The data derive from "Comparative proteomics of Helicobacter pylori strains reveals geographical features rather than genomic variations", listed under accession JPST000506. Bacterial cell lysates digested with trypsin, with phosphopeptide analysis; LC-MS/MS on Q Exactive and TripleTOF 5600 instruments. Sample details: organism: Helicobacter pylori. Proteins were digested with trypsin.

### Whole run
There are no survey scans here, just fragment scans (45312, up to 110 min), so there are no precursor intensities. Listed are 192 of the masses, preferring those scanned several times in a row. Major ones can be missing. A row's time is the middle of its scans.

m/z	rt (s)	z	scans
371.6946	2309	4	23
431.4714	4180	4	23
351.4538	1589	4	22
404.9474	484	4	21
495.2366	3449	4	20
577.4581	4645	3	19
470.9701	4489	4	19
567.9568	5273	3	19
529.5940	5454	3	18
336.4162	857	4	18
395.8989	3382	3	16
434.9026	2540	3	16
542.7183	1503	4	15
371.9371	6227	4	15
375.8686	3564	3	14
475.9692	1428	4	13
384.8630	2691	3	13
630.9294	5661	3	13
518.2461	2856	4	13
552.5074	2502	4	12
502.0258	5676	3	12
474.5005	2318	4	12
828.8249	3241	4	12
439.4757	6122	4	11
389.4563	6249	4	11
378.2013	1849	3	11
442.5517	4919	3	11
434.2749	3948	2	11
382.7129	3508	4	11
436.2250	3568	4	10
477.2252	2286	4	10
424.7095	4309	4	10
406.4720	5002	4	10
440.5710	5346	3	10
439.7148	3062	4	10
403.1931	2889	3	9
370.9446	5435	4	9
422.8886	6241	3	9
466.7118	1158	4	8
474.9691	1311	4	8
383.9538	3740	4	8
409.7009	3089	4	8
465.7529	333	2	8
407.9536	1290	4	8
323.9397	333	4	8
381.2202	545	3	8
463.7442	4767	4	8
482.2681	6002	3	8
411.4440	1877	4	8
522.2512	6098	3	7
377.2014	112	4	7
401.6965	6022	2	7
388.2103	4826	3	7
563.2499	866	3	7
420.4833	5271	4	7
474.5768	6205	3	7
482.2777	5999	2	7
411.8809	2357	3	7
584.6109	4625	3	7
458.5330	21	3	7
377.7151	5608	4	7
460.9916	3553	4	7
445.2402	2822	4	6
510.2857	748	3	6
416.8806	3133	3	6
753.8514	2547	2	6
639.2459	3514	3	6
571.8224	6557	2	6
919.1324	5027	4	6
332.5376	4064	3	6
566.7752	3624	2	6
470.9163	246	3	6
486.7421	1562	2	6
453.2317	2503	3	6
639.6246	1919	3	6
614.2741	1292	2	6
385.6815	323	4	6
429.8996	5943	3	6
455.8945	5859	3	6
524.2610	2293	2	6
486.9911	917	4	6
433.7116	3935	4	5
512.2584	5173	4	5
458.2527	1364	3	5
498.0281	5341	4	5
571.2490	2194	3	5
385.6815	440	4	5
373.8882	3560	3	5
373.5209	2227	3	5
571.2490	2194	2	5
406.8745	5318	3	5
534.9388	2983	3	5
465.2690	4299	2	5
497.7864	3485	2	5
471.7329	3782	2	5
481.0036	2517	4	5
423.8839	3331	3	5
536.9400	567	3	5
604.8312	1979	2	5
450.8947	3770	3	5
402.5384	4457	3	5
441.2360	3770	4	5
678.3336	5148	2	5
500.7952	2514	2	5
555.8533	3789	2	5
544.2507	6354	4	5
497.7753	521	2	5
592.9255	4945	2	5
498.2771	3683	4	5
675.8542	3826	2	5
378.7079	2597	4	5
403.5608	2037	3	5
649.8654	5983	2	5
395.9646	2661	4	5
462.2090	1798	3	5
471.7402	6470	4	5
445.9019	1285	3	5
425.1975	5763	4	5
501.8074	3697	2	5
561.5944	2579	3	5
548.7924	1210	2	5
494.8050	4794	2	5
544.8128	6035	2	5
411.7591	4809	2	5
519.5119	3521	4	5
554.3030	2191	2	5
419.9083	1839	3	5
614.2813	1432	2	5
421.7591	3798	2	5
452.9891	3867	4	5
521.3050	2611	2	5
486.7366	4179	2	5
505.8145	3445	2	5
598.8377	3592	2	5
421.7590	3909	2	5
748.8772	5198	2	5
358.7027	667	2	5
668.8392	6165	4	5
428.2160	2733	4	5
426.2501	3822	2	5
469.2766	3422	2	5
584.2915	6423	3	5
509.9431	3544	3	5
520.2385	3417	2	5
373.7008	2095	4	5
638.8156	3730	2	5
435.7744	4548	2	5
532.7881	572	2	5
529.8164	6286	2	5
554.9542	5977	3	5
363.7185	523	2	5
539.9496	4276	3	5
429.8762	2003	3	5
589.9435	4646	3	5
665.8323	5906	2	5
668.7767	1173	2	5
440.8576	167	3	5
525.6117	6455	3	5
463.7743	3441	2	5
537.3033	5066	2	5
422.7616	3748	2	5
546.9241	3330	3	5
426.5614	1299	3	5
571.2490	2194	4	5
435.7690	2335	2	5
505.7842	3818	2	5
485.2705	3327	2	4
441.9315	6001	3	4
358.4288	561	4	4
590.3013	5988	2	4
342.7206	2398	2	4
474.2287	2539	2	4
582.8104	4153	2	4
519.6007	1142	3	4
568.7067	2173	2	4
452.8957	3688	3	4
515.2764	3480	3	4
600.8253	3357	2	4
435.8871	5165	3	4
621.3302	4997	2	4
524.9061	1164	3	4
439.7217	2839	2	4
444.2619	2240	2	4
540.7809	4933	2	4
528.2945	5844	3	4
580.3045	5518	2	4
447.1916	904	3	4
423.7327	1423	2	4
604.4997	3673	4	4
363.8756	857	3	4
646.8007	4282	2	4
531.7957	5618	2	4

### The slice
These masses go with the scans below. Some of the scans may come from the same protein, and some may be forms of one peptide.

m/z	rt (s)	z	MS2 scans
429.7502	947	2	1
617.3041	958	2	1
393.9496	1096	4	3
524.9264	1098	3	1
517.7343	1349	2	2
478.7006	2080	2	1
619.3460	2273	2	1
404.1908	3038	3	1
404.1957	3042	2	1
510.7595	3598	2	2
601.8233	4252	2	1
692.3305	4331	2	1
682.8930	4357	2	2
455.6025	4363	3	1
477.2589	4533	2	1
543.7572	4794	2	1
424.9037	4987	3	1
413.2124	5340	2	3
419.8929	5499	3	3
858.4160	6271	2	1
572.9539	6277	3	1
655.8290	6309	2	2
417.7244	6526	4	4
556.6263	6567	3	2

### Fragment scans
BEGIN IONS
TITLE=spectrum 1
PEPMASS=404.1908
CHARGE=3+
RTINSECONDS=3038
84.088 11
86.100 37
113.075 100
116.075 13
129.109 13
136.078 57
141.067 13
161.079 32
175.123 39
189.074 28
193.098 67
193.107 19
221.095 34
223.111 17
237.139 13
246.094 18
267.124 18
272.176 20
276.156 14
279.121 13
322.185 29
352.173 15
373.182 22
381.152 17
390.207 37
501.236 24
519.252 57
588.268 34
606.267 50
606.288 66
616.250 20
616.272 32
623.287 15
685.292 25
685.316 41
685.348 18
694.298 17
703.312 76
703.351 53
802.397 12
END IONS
Possible peptides:
1. GMGYVPSENTR: 99%
Source protein: DNA-directed RNA polymerase subunit alpha (rpoA, Q9ZJT5)
Peak identities: 606.288 is y5; 136.078 is immonium Y; 519.252 is y4; 685.316 is y6-H2O; 390.207 is y3; 588.268 is y5-H2O; 501.236 is y4-H2O; 373.182 is y3-NH3; 246.094 is b3; 352.173 is y6++; 802.397 is y7

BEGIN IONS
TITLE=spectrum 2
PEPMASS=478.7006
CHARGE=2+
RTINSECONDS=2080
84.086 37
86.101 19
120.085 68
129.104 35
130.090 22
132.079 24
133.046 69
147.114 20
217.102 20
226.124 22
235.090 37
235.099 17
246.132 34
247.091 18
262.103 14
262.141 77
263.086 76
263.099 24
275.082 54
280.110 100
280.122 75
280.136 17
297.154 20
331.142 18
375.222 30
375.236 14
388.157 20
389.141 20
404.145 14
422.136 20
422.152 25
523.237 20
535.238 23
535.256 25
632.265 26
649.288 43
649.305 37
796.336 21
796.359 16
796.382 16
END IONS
Possible peptides:
1. C[Carbamidomethyl]FNC[Carbamidomethyl]LDK: 99%
Source protein: DNA-directed RNA polymerase subunit alpha (rpoA, Q9ZJT5)
Peak identities: 280.110 is a2; 262.141 is y2; 133.046 is a1; 649.305 is y5; 129.104 is y1-H2O; 375.222 is y3; 632.265 is y5-NH3; 535.256 is y4; 422.152 is b3; 535.238 is internal-FNC[Carbamidomethyl]L; 147.114 is y1; 796.359 is y6; 404.145 is b3-H2O

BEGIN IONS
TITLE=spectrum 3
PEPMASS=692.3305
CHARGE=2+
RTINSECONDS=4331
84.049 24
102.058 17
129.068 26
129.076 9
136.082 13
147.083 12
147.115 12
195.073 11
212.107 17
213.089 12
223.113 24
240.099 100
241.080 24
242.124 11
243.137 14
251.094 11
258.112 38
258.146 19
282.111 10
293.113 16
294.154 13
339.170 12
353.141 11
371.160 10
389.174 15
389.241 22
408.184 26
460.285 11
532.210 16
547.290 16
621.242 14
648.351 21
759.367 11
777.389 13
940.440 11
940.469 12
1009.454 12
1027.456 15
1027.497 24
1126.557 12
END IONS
Possible peptides:
1. EQVSYETSALEK: 99%
Source protein: DNA polymerase III subunit gamma/tau (dnaX, O25419)
Peak identities: 240.099 is b2-H2O; 258.112 is b2; 1027.497 is y9; 241.080 is b2-NH3; 389.241 is y3; 648.351 is y6; 258.146 is y2-H2O; 293.113 is internal-YE; 243.137 is internal-LE; 777.389 is y7; 147.115 is y1; 339.170 is b3-H2O; 940.469 is y8; 1126.557 is y10; 460.285 is y4

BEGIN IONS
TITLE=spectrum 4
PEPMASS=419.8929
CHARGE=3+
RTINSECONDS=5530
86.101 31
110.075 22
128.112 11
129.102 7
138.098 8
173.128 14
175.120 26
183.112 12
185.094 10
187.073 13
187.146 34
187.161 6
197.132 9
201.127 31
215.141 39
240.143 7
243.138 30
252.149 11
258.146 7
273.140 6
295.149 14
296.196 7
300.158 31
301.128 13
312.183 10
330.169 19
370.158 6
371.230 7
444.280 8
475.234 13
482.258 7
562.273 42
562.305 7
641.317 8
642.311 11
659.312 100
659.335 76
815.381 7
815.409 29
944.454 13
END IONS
Possible peptides:
1. VTLEGVPSYHR: 99%
Source protein: a variant or close relative of Aminopeptidase HP_1037 (HP_1037, O25681)
Peak identities: 659.335 is y5; 562.273 is y4; 215.141 is internal-TL; 187.146 is internal-TL-CO; 300.158 is internal-LEG; 201.127 is b2; 815.409 is y7; 175.120 is y1; 110.075 is immonium H; 330.169 is y5++; 173.128 is a2; 295.149 is y2-NH3; 475.234 is y3; 944.454 is y8; 187.073 is internal-EG; 183.112 is b2-H2O; 642.311 is y5-NH3; 312.183 is y2; 185.094 is internal-PS; 641.317 is y5-H2O; 296.196 is b3-H2O; 482.258 is b5-H2O

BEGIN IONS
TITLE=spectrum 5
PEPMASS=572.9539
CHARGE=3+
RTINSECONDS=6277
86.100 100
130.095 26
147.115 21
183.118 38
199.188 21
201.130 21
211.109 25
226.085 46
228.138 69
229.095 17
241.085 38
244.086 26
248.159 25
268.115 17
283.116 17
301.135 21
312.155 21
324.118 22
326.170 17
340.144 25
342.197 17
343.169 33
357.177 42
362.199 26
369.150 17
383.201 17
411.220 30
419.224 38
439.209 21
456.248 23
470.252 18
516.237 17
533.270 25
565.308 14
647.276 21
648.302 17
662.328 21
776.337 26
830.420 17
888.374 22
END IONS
Possible peptides:
1. LNEVILEEEN[Deamidated]NGGGTK: 50%
2. LNEVILEEENNGGGTK isolated at M+1: 20%
3. LNEVILEEENN[Deamidated]GGGTK: 15%
The extra dalton could be deamidation or an isotope peak.
Source protein: SPOR domain-containing protein (F7218_00255, A0A7K1NY59)
Peak identities, taking the likeliest candidate: 228.138 is b2; 357.177 is b3; 419.224 is y5; 362.199 is y4; 533.270 is y6; 211.109 is b2-NH3; 248.159 is y2; 340.144 is b3-NH3; 456.248 is b4; 888.374 is y9-H2O; 147.115 is y1; 229.095 is internal-NGG; 516.237 is y6-NH3; 648.302 is y7

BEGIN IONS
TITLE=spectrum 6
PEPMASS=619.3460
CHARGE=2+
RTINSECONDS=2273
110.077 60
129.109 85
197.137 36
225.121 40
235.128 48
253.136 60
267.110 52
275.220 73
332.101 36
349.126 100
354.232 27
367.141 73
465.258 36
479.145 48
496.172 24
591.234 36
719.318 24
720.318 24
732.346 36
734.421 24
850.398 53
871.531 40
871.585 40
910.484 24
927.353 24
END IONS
Possible peptides:
1. NDHEIQLLKK: 85%
Source protein: a variant or close relative of Aminopeptidase HP_1037 (HP_1037, O25681)
Peak identities: 349.126 is b3-H2O; 367.141 is b3; 850.398 is b7; 479.145 is b4-NH3; 496.172 is b4; 719.318 is b6-H2O

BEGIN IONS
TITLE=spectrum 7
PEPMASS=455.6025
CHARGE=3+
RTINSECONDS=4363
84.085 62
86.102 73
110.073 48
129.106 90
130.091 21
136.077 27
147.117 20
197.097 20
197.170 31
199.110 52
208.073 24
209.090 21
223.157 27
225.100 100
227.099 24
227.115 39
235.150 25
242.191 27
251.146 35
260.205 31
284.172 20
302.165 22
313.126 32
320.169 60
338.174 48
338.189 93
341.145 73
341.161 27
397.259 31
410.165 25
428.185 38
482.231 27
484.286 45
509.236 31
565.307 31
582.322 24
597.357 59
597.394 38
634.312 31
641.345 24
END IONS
Possible peptides:
1. KIPENSVISHLK: 90%
Source protein: DNA polymerase III subunit gamma/tau (dnaX, O25419)
Peak identities: 110.073 is immonium H; 484.286 is y4; 397.259 is y3; 565.307 is b5-NH3; 582.322 is b5

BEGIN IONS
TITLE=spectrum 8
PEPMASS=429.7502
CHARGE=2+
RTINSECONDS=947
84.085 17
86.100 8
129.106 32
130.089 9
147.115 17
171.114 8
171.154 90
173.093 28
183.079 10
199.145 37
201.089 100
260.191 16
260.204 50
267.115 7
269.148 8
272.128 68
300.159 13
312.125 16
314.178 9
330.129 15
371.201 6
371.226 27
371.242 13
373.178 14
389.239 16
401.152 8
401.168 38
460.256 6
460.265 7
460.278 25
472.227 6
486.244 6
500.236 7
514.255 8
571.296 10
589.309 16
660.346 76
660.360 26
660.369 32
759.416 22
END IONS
Possible peptides:
1. VVAEAELK: 99%
Source protein: 3-hydroxyacyl-[acyl-carrier-protein] dehydratase FabZ (fabZ, O25928)
Peak identities: 401.168 is internal-AEAE; 199.145 is b2; 371.226 is y3-H2O; 660.360 is y6; 460.278 is y4; 759.416 is y7; 147.115 is y1; 589.309 is y5; 389.239 is y3; 330.129 is internal-EAE; 300.159 is internal-VAE; 130.089 is y1-NH3

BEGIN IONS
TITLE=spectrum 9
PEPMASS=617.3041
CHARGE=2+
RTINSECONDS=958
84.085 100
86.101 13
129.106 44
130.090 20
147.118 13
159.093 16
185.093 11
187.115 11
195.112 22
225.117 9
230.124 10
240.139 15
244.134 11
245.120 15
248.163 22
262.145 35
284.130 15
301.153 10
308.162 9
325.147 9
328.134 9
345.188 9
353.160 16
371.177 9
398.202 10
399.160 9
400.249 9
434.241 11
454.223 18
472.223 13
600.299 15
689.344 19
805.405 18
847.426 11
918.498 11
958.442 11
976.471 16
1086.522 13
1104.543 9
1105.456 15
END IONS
Possible peptides:
1. EKEIQENDTK: 80%
Source protein: DNA polymerase III subunit gamma/tau (dnaX, O25419), if the peptide is right
Peak identities: 248.163 is y2; 976.471 is y8; 1086.522 is y9-H2O; 847.426 is y7; 958.442 is y8-H2O; 1104.543 is y9

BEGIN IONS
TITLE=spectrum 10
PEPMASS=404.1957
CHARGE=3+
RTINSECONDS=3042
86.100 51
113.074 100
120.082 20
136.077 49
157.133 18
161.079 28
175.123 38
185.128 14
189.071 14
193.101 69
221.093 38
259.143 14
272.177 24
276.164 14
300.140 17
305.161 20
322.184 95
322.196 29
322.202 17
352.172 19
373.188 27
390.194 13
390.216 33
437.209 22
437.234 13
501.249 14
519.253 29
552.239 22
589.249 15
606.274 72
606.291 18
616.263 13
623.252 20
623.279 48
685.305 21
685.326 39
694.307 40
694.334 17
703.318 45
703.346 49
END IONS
The same precursor as scan 1 and at about the same time. The peaks in common include that scan's y3, y4, y5 and y6++.
Possible peptides:
1. GMGYVPSENTR: 90%
Source protein: DNA-directed RNA polymerase subunit alpha (rpoA, Q9ZJT5)
Peak identities: 703.346 is y6; 136.077 is immonium Y; 685.326 is y6-H2O; 175.123 is y1; 390.216 is y3; 519.253 is y4; 373.188 is y3-NH3; 352.172 is y6++; 606.291 is y5; 589.249 is y5-NH3; 189.071 is b2; 259.143 is y2-NH3; 276.164 is y2; 501.249 is y4-H2O

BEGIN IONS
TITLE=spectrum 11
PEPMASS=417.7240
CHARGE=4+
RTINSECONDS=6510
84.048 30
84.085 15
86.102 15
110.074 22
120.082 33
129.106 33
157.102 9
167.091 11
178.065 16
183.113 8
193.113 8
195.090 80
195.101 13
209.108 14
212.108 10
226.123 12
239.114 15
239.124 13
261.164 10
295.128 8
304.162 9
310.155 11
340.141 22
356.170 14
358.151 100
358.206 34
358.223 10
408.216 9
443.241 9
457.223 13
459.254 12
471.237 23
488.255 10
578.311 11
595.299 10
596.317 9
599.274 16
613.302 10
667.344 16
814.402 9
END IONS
Possible peptides:
1. GHYLQVGVFAHTPNK: 99%
Source protein: SPOR domain-containing protein (F7218_00255, A0A7K1NY59)
Peak identities: 358.151 is b3; 195.090 is b2; 358.206 is y3; 120.082 is immonium F; 471.237 is b4; 340.141 is b3-H2O; 110.074 is immonium H; 667.344 is y6; 239.114 is internal-HT; 356.170 is internal-FAH; 457.223 is internal-FAHT; 459.254 is y4; 167.091 is a2; 578.311 is y5-H2O; 443.241 is a4; 596.317 is y5

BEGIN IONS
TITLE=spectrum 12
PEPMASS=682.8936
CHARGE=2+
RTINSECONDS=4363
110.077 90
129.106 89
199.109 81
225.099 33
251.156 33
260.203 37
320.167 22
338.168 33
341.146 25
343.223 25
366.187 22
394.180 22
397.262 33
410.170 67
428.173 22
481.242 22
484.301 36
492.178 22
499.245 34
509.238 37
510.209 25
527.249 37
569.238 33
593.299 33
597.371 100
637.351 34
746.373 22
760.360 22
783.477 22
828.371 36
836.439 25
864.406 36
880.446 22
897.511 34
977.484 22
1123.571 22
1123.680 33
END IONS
Possible peptides:
1. KIPENSVISHLK: 90%
Source protein: DNA polymerase III subunit gamma/tau (dnaX, O25419)
Peak identities: 597.371 is y5; 897.511 is y8; 397.262 is y3; 783.477 is y7

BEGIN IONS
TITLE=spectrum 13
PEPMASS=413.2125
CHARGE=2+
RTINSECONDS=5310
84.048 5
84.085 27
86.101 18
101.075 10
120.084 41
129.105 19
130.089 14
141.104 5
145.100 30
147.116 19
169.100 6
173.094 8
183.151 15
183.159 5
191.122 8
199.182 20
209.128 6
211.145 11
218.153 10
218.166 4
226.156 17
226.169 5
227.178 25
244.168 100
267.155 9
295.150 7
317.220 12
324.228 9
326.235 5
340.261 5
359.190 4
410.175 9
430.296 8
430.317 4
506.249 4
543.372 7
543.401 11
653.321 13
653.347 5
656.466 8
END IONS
Possible peptides:
1. TAFFDPK: 90%
Source protein: Aminopeptidase HP_1037 (HP_1037, O25681)
Peak identities: 244.168 is y2; 120.084 is immonium F; 145.100 is a2; 226.156 is y2-H2O; 653.321 is y5; 173.094 is b2; 359.190 is y3

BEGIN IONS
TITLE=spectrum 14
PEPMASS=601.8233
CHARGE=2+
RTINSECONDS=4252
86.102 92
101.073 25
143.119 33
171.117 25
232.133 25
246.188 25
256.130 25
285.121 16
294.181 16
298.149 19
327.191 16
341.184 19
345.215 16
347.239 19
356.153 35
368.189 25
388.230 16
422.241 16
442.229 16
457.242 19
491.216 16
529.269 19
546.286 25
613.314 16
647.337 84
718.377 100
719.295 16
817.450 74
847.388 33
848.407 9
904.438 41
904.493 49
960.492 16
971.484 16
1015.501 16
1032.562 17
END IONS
Possible peptides:
1. GIQSVATNSIGR: 90%
Source protein: a variant or close relative of Carbamoyltransferase (B0X56_08895, A0ABD6QUS3)
Peak identities: 718.377 is y7; 647.337 is y6; 817.450 is y8; 904.493 is y9; 143.119 is a2; 368.189 is b4-H2O; 529.269 is y5-NH3; 1032.562 is y10; 1015.501 is y10-NH3

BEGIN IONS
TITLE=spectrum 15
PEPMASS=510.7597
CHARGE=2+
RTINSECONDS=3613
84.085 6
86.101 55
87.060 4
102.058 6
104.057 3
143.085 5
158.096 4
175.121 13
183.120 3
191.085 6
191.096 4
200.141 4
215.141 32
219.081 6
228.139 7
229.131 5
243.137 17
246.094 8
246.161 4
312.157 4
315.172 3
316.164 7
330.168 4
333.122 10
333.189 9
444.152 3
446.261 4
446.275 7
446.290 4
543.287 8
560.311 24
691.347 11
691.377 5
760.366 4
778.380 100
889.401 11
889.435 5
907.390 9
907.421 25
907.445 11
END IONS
Possible peptides:
1. IESMNLSAR: 99%
Source protein: DNA-directed RNA polymerase subunit alpha (rpoA, Q9ZJT5)
Peak identities: 778.380 is y7; 215.141 is a2; 907.421 is y8; 560.311 is y5; 243.137 is b2; 175.121 is y1; 691.347 is y6; 333.122 is internal-SMN; 333.189 is y3; 543.287 is y5-NH3; 446.275 is y4; 316.164 is y3-NH3; 219.081 is internal-SM; 191.085 is internal-SM-CO; 229.131 is y2-NH3; 889.435 is y8-H2O; 760.366 is y7-H2O; 312.157 is b3-H2O; 330.168 is b3; 315.172 is y3-H2O

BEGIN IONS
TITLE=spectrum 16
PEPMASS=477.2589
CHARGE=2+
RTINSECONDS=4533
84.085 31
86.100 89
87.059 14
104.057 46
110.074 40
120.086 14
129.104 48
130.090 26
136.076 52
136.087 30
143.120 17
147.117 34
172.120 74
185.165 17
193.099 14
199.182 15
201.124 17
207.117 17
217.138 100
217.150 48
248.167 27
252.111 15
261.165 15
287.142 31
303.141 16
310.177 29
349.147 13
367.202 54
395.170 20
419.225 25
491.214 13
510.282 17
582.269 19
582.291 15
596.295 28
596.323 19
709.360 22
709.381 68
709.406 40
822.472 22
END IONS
Possible peptides:
1. MILTQGYK: 99%
Source protein: Flagellar biosynthesis protein FlhA (flhA, O06758)
Peak identities: 217.138 is a2; 709.381 is y6; 367.202 is y3; 136.076 is immonium Y; 129.104 is y1-H2O; 310.177 is y2; 596.295 is y5; 822.472 is y7

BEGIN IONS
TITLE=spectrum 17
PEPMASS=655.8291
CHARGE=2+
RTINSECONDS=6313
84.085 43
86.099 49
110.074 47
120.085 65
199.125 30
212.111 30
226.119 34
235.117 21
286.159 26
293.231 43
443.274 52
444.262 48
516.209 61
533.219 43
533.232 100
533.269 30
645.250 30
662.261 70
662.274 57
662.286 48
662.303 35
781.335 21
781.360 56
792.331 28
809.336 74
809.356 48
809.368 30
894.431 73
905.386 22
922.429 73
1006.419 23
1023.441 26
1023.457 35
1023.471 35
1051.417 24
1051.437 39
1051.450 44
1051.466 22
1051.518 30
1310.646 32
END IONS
Possible peptides:
1. RSSSDEFLEIK: 98%
Source protein: Restriction endonuclease (B0X64_09995, A0A2A6UR99)
Peak identities: 533.232 is b5; 809.336 is b7; 894.431 is a8; 922.429 is b8; 516.209 is b5-NH3; 662.274 is b6; 1023.471 is a9; 645.250 is b6-NH3; 1051.466 is b9

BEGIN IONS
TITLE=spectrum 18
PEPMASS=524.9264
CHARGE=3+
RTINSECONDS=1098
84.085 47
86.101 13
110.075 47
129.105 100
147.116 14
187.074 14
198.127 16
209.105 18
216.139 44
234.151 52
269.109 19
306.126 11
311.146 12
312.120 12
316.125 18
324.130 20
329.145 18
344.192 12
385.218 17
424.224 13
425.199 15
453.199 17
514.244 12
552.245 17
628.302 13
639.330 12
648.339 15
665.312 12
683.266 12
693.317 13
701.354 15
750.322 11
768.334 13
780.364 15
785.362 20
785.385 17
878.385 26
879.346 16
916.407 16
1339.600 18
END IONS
Possible peptides:
1. SKQEALMHADEVSK: 60%
Source protein: SPOR domain-containing protein (F7218_00255, A0A7K1NY59), if the peptide is right
Peak identities: 785.385 is y7; 198.127 is b2-H2O; 916.407 is y8; 344.192 is b3

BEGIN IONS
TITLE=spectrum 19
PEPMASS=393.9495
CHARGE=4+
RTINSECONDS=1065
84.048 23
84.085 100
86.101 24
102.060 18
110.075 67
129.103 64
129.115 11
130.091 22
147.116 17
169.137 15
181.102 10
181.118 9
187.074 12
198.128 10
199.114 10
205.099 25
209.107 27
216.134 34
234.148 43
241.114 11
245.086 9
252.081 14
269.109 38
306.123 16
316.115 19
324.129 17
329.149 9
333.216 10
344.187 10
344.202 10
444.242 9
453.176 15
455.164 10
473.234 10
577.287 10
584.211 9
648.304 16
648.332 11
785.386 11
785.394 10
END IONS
Possible peptides:
1. SKQEALMHADEVSK: 99%
Source protein: SPOR domain-containing protein (F7218_00255, A0A7K1NY59)
Peak identities: 110.075 is immonium H; 129.103 is y1-H2O; 234.148 is y2; 216.134 is b2; 147.116 is y1; 648.332 is y6; 785.386 is y7; 344.187 is b3; 577.287 is y5; 198.128 is b2-H2O; 333.216 is y3; 473.234 is b4; 444.242 is y4-H2O

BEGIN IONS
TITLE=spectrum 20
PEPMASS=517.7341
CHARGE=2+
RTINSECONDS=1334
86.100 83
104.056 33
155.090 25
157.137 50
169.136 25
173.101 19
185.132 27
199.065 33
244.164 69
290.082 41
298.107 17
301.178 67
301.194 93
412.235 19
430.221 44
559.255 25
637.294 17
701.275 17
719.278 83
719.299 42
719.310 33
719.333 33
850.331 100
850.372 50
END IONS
Possible peptides:
1. ALMC[Carbamidomethyl]EEGPK: 99%
Source protein: DNA polymerase III subunit gamma/tau (dnaX, O25419)
Peak identities: 850.331 is y7; 244.164 is y2; 157.137 is a2; 430.221 is y4; 719.299 is y6; 185.132 is b2; 701.275 is y6-H2O

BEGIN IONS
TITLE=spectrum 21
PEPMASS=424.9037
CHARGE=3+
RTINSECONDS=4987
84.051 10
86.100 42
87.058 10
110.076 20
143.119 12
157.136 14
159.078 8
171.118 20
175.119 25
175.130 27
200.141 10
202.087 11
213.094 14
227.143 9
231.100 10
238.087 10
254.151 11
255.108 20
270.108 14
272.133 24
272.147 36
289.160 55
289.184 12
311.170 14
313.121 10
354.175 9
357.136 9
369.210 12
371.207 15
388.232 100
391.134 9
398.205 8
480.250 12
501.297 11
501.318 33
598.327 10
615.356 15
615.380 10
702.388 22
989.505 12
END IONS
Possible peptides:
1. VAIGTESNLVNR: 99%
Source protein: a variant or close relative of Quinolinate synthase (nadA, Q9ZJN1)
Peak identities: 388.232 is y3; 289.160 is y2; 501.318 is y4; 175.119 is y1; 272.133 is y2-NH3; 702.388 is y6; 371.207 is y3-NH3; 615.356 is y5; 143.119 is a2; 989.505 is y9; 598.327 is y5-NH3; 159.078 is internal-GT

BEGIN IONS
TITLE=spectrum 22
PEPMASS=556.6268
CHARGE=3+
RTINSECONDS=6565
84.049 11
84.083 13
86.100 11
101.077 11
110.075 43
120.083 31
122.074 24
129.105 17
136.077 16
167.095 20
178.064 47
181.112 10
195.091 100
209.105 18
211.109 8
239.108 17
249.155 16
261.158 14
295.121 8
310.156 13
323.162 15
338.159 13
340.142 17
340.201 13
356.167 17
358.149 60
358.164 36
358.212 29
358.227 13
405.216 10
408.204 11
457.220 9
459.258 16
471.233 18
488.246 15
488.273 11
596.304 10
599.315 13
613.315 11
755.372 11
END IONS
Same neutral mass as scan 11, at another charge. The peaks in common include scan 11's b2, b3, b4, y3, y4 and y5.
Possible peptides:
1. GHYLQVGVFAHTPNK: 99%
Source protein: SPOR domain-containing protein (F7218_00255, A0A7K1NY59)
Peak identities: 195.091 is b2; 358.149 is b3; 120.083 is immonium F; 358.212 is y3; 167.095 is a2; 471.233 is b4; 356.167 is internal-FAH; 340.142 is b3-H2O; 136.077 is immonium Y; 459.258 is y4; 261.158 is y2; 599.315 is y11++; 755.372 is b7; 596.304 is y5; 457.220 is internal-FAHT

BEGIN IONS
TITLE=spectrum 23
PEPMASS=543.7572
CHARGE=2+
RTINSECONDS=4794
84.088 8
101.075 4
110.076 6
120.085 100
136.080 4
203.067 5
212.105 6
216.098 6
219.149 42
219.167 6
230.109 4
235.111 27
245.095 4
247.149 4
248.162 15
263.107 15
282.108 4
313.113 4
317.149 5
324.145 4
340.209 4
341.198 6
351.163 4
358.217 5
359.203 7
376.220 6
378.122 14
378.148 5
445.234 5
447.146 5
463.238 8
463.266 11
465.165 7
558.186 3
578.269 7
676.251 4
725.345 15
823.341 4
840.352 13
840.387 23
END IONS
Possible peptides:
1. FVDFDSQTK: 99%
Source protein: a variant or close relative of DNA polymerase III subunit gamma/tau (dnaX, O25419)
Peak identities: 219.149 is a2; 840.387 is y7; 248.162 is y2; 725.345 is y6; 578.269 is y5; 465.165 is internal-DFDS; 376.220 is y3; 445.234 is y4-H2O; 317.149 is internal-SQT; 247.149 is b2; 823.341 is y7-NH3

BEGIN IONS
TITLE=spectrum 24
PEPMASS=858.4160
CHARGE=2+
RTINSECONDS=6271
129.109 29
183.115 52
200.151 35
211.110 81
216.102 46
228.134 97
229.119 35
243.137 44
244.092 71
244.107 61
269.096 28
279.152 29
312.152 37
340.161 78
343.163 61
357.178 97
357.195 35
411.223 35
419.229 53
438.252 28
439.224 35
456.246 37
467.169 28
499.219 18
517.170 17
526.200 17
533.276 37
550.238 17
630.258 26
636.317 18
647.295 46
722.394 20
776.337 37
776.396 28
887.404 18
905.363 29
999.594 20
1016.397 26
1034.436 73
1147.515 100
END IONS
Possible peptides:
1. LNEVILEEENNGGGTK: 90%
Source protein: SPOR domain-containing protein (F7218_00255, A0A7K1NY59)
Peak identities: 1147.515 is y11; 228.134 is b2; 357.178 is b3; 211.110 is b2-NH3; 1034.436 is y10; 343.163 is internal-NEV; 419.229 is y5; 456.246 is b4; 533.276 is y6; 439.224 is b4-NH3

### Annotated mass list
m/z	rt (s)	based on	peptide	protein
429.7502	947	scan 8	VVAEAELK	fabZ
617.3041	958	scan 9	EKEIQENDTK (uncertain)	dnaX, if the peptide is right
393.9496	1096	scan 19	SKQEALMHADEVSK	SPOR domain-containing protein (A0A7K1NY59)
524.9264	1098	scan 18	SKQEALMHADEVSK (uncertain)	SPOR domain-containing protein (A0A7K1NY59), if the peptide is right
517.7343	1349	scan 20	ALMC[Carbamidomethyl]EEGPK	dnaX
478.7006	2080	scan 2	C[Carbamidomethyl]FNC[Carbamidomethyl]LDK	rpoA
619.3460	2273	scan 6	NDHEIQLLKK	a variant or close relative of HP_1037
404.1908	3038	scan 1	GMGYVPSENTR	rpoA
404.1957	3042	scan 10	GMGYVPSENTR	rpoA
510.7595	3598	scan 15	IESMNLSAR	rpoA
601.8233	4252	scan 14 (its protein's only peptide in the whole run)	GIQSVATNSIGR	a variant or close relative of Carbamoyltransferase (A0ABD6QUS3) (rests on one peptide)
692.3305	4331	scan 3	EQVSYETSALEK	dnaX
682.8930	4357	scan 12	KIPENSVISHLK	dnaX
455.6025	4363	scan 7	KIPENSVISHLK	dnaX
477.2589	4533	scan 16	MILTQGYK	flhA
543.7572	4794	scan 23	FVDFDSQTK	a variant or close relative of dnaX
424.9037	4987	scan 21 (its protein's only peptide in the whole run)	VAIGTESNLVNR	a variant or close relative of nadA (rests on one peptide)
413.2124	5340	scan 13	TAFFDPK	HP_1037
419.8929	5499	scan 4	VTLEGVPSYHR	a variant or close relative of HP_1037
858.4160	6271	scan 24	LNEVILEEENNGGGTK	SPOR domain-containing protein (A0A7K1NY59)
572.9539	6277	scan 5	LNEVILEEEN[Deamidated]NGGGTK (uncertain)	SPOR domain-containing protein (A0A7K1NY59)
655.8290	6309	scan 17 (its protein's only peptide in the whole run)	RSSSDEFLEIK	Restriction endonuclease (A0A2A6UR99) (rests on one peptide)
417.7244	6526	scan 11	GHYLQVGVFAHTPNK	SPOR domain-containing protein (A0A7K1NY59)
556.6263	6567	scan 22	GHYLQVGVFAHTPNK	SPOR domain-containing protein (A0A7K1NY59)

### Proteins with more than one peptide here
- Scans 1, 2, 10 and 15: 3 peptides of DNA-directed RNA polymerase subunit alpha (rpoA, Q9ZJT5). These scans cover residues 156-166 and 261-276 of its 344 residues.
- Scans 3, 7, 12, 20 and 23: 4 peptides of DNA polymerase III subunit gamma/tau (dnaX, O25419) or of its close relatives. Scan 9 may belong here too.
- Scans 4, 6 and 13: 3 peptides of Aminopeptidase HP_1037 (HP_1037, O25681) or of its close relatives.
- Scans 5, 11, 19, 22 and 24: 3 peptides of SPOR domain-containing protein (F7218_00255, A0A7K1NY59). These scans cover residues 7-22, 202-216 and 245-258 of its 269 residues. Scan 18 may belong here too.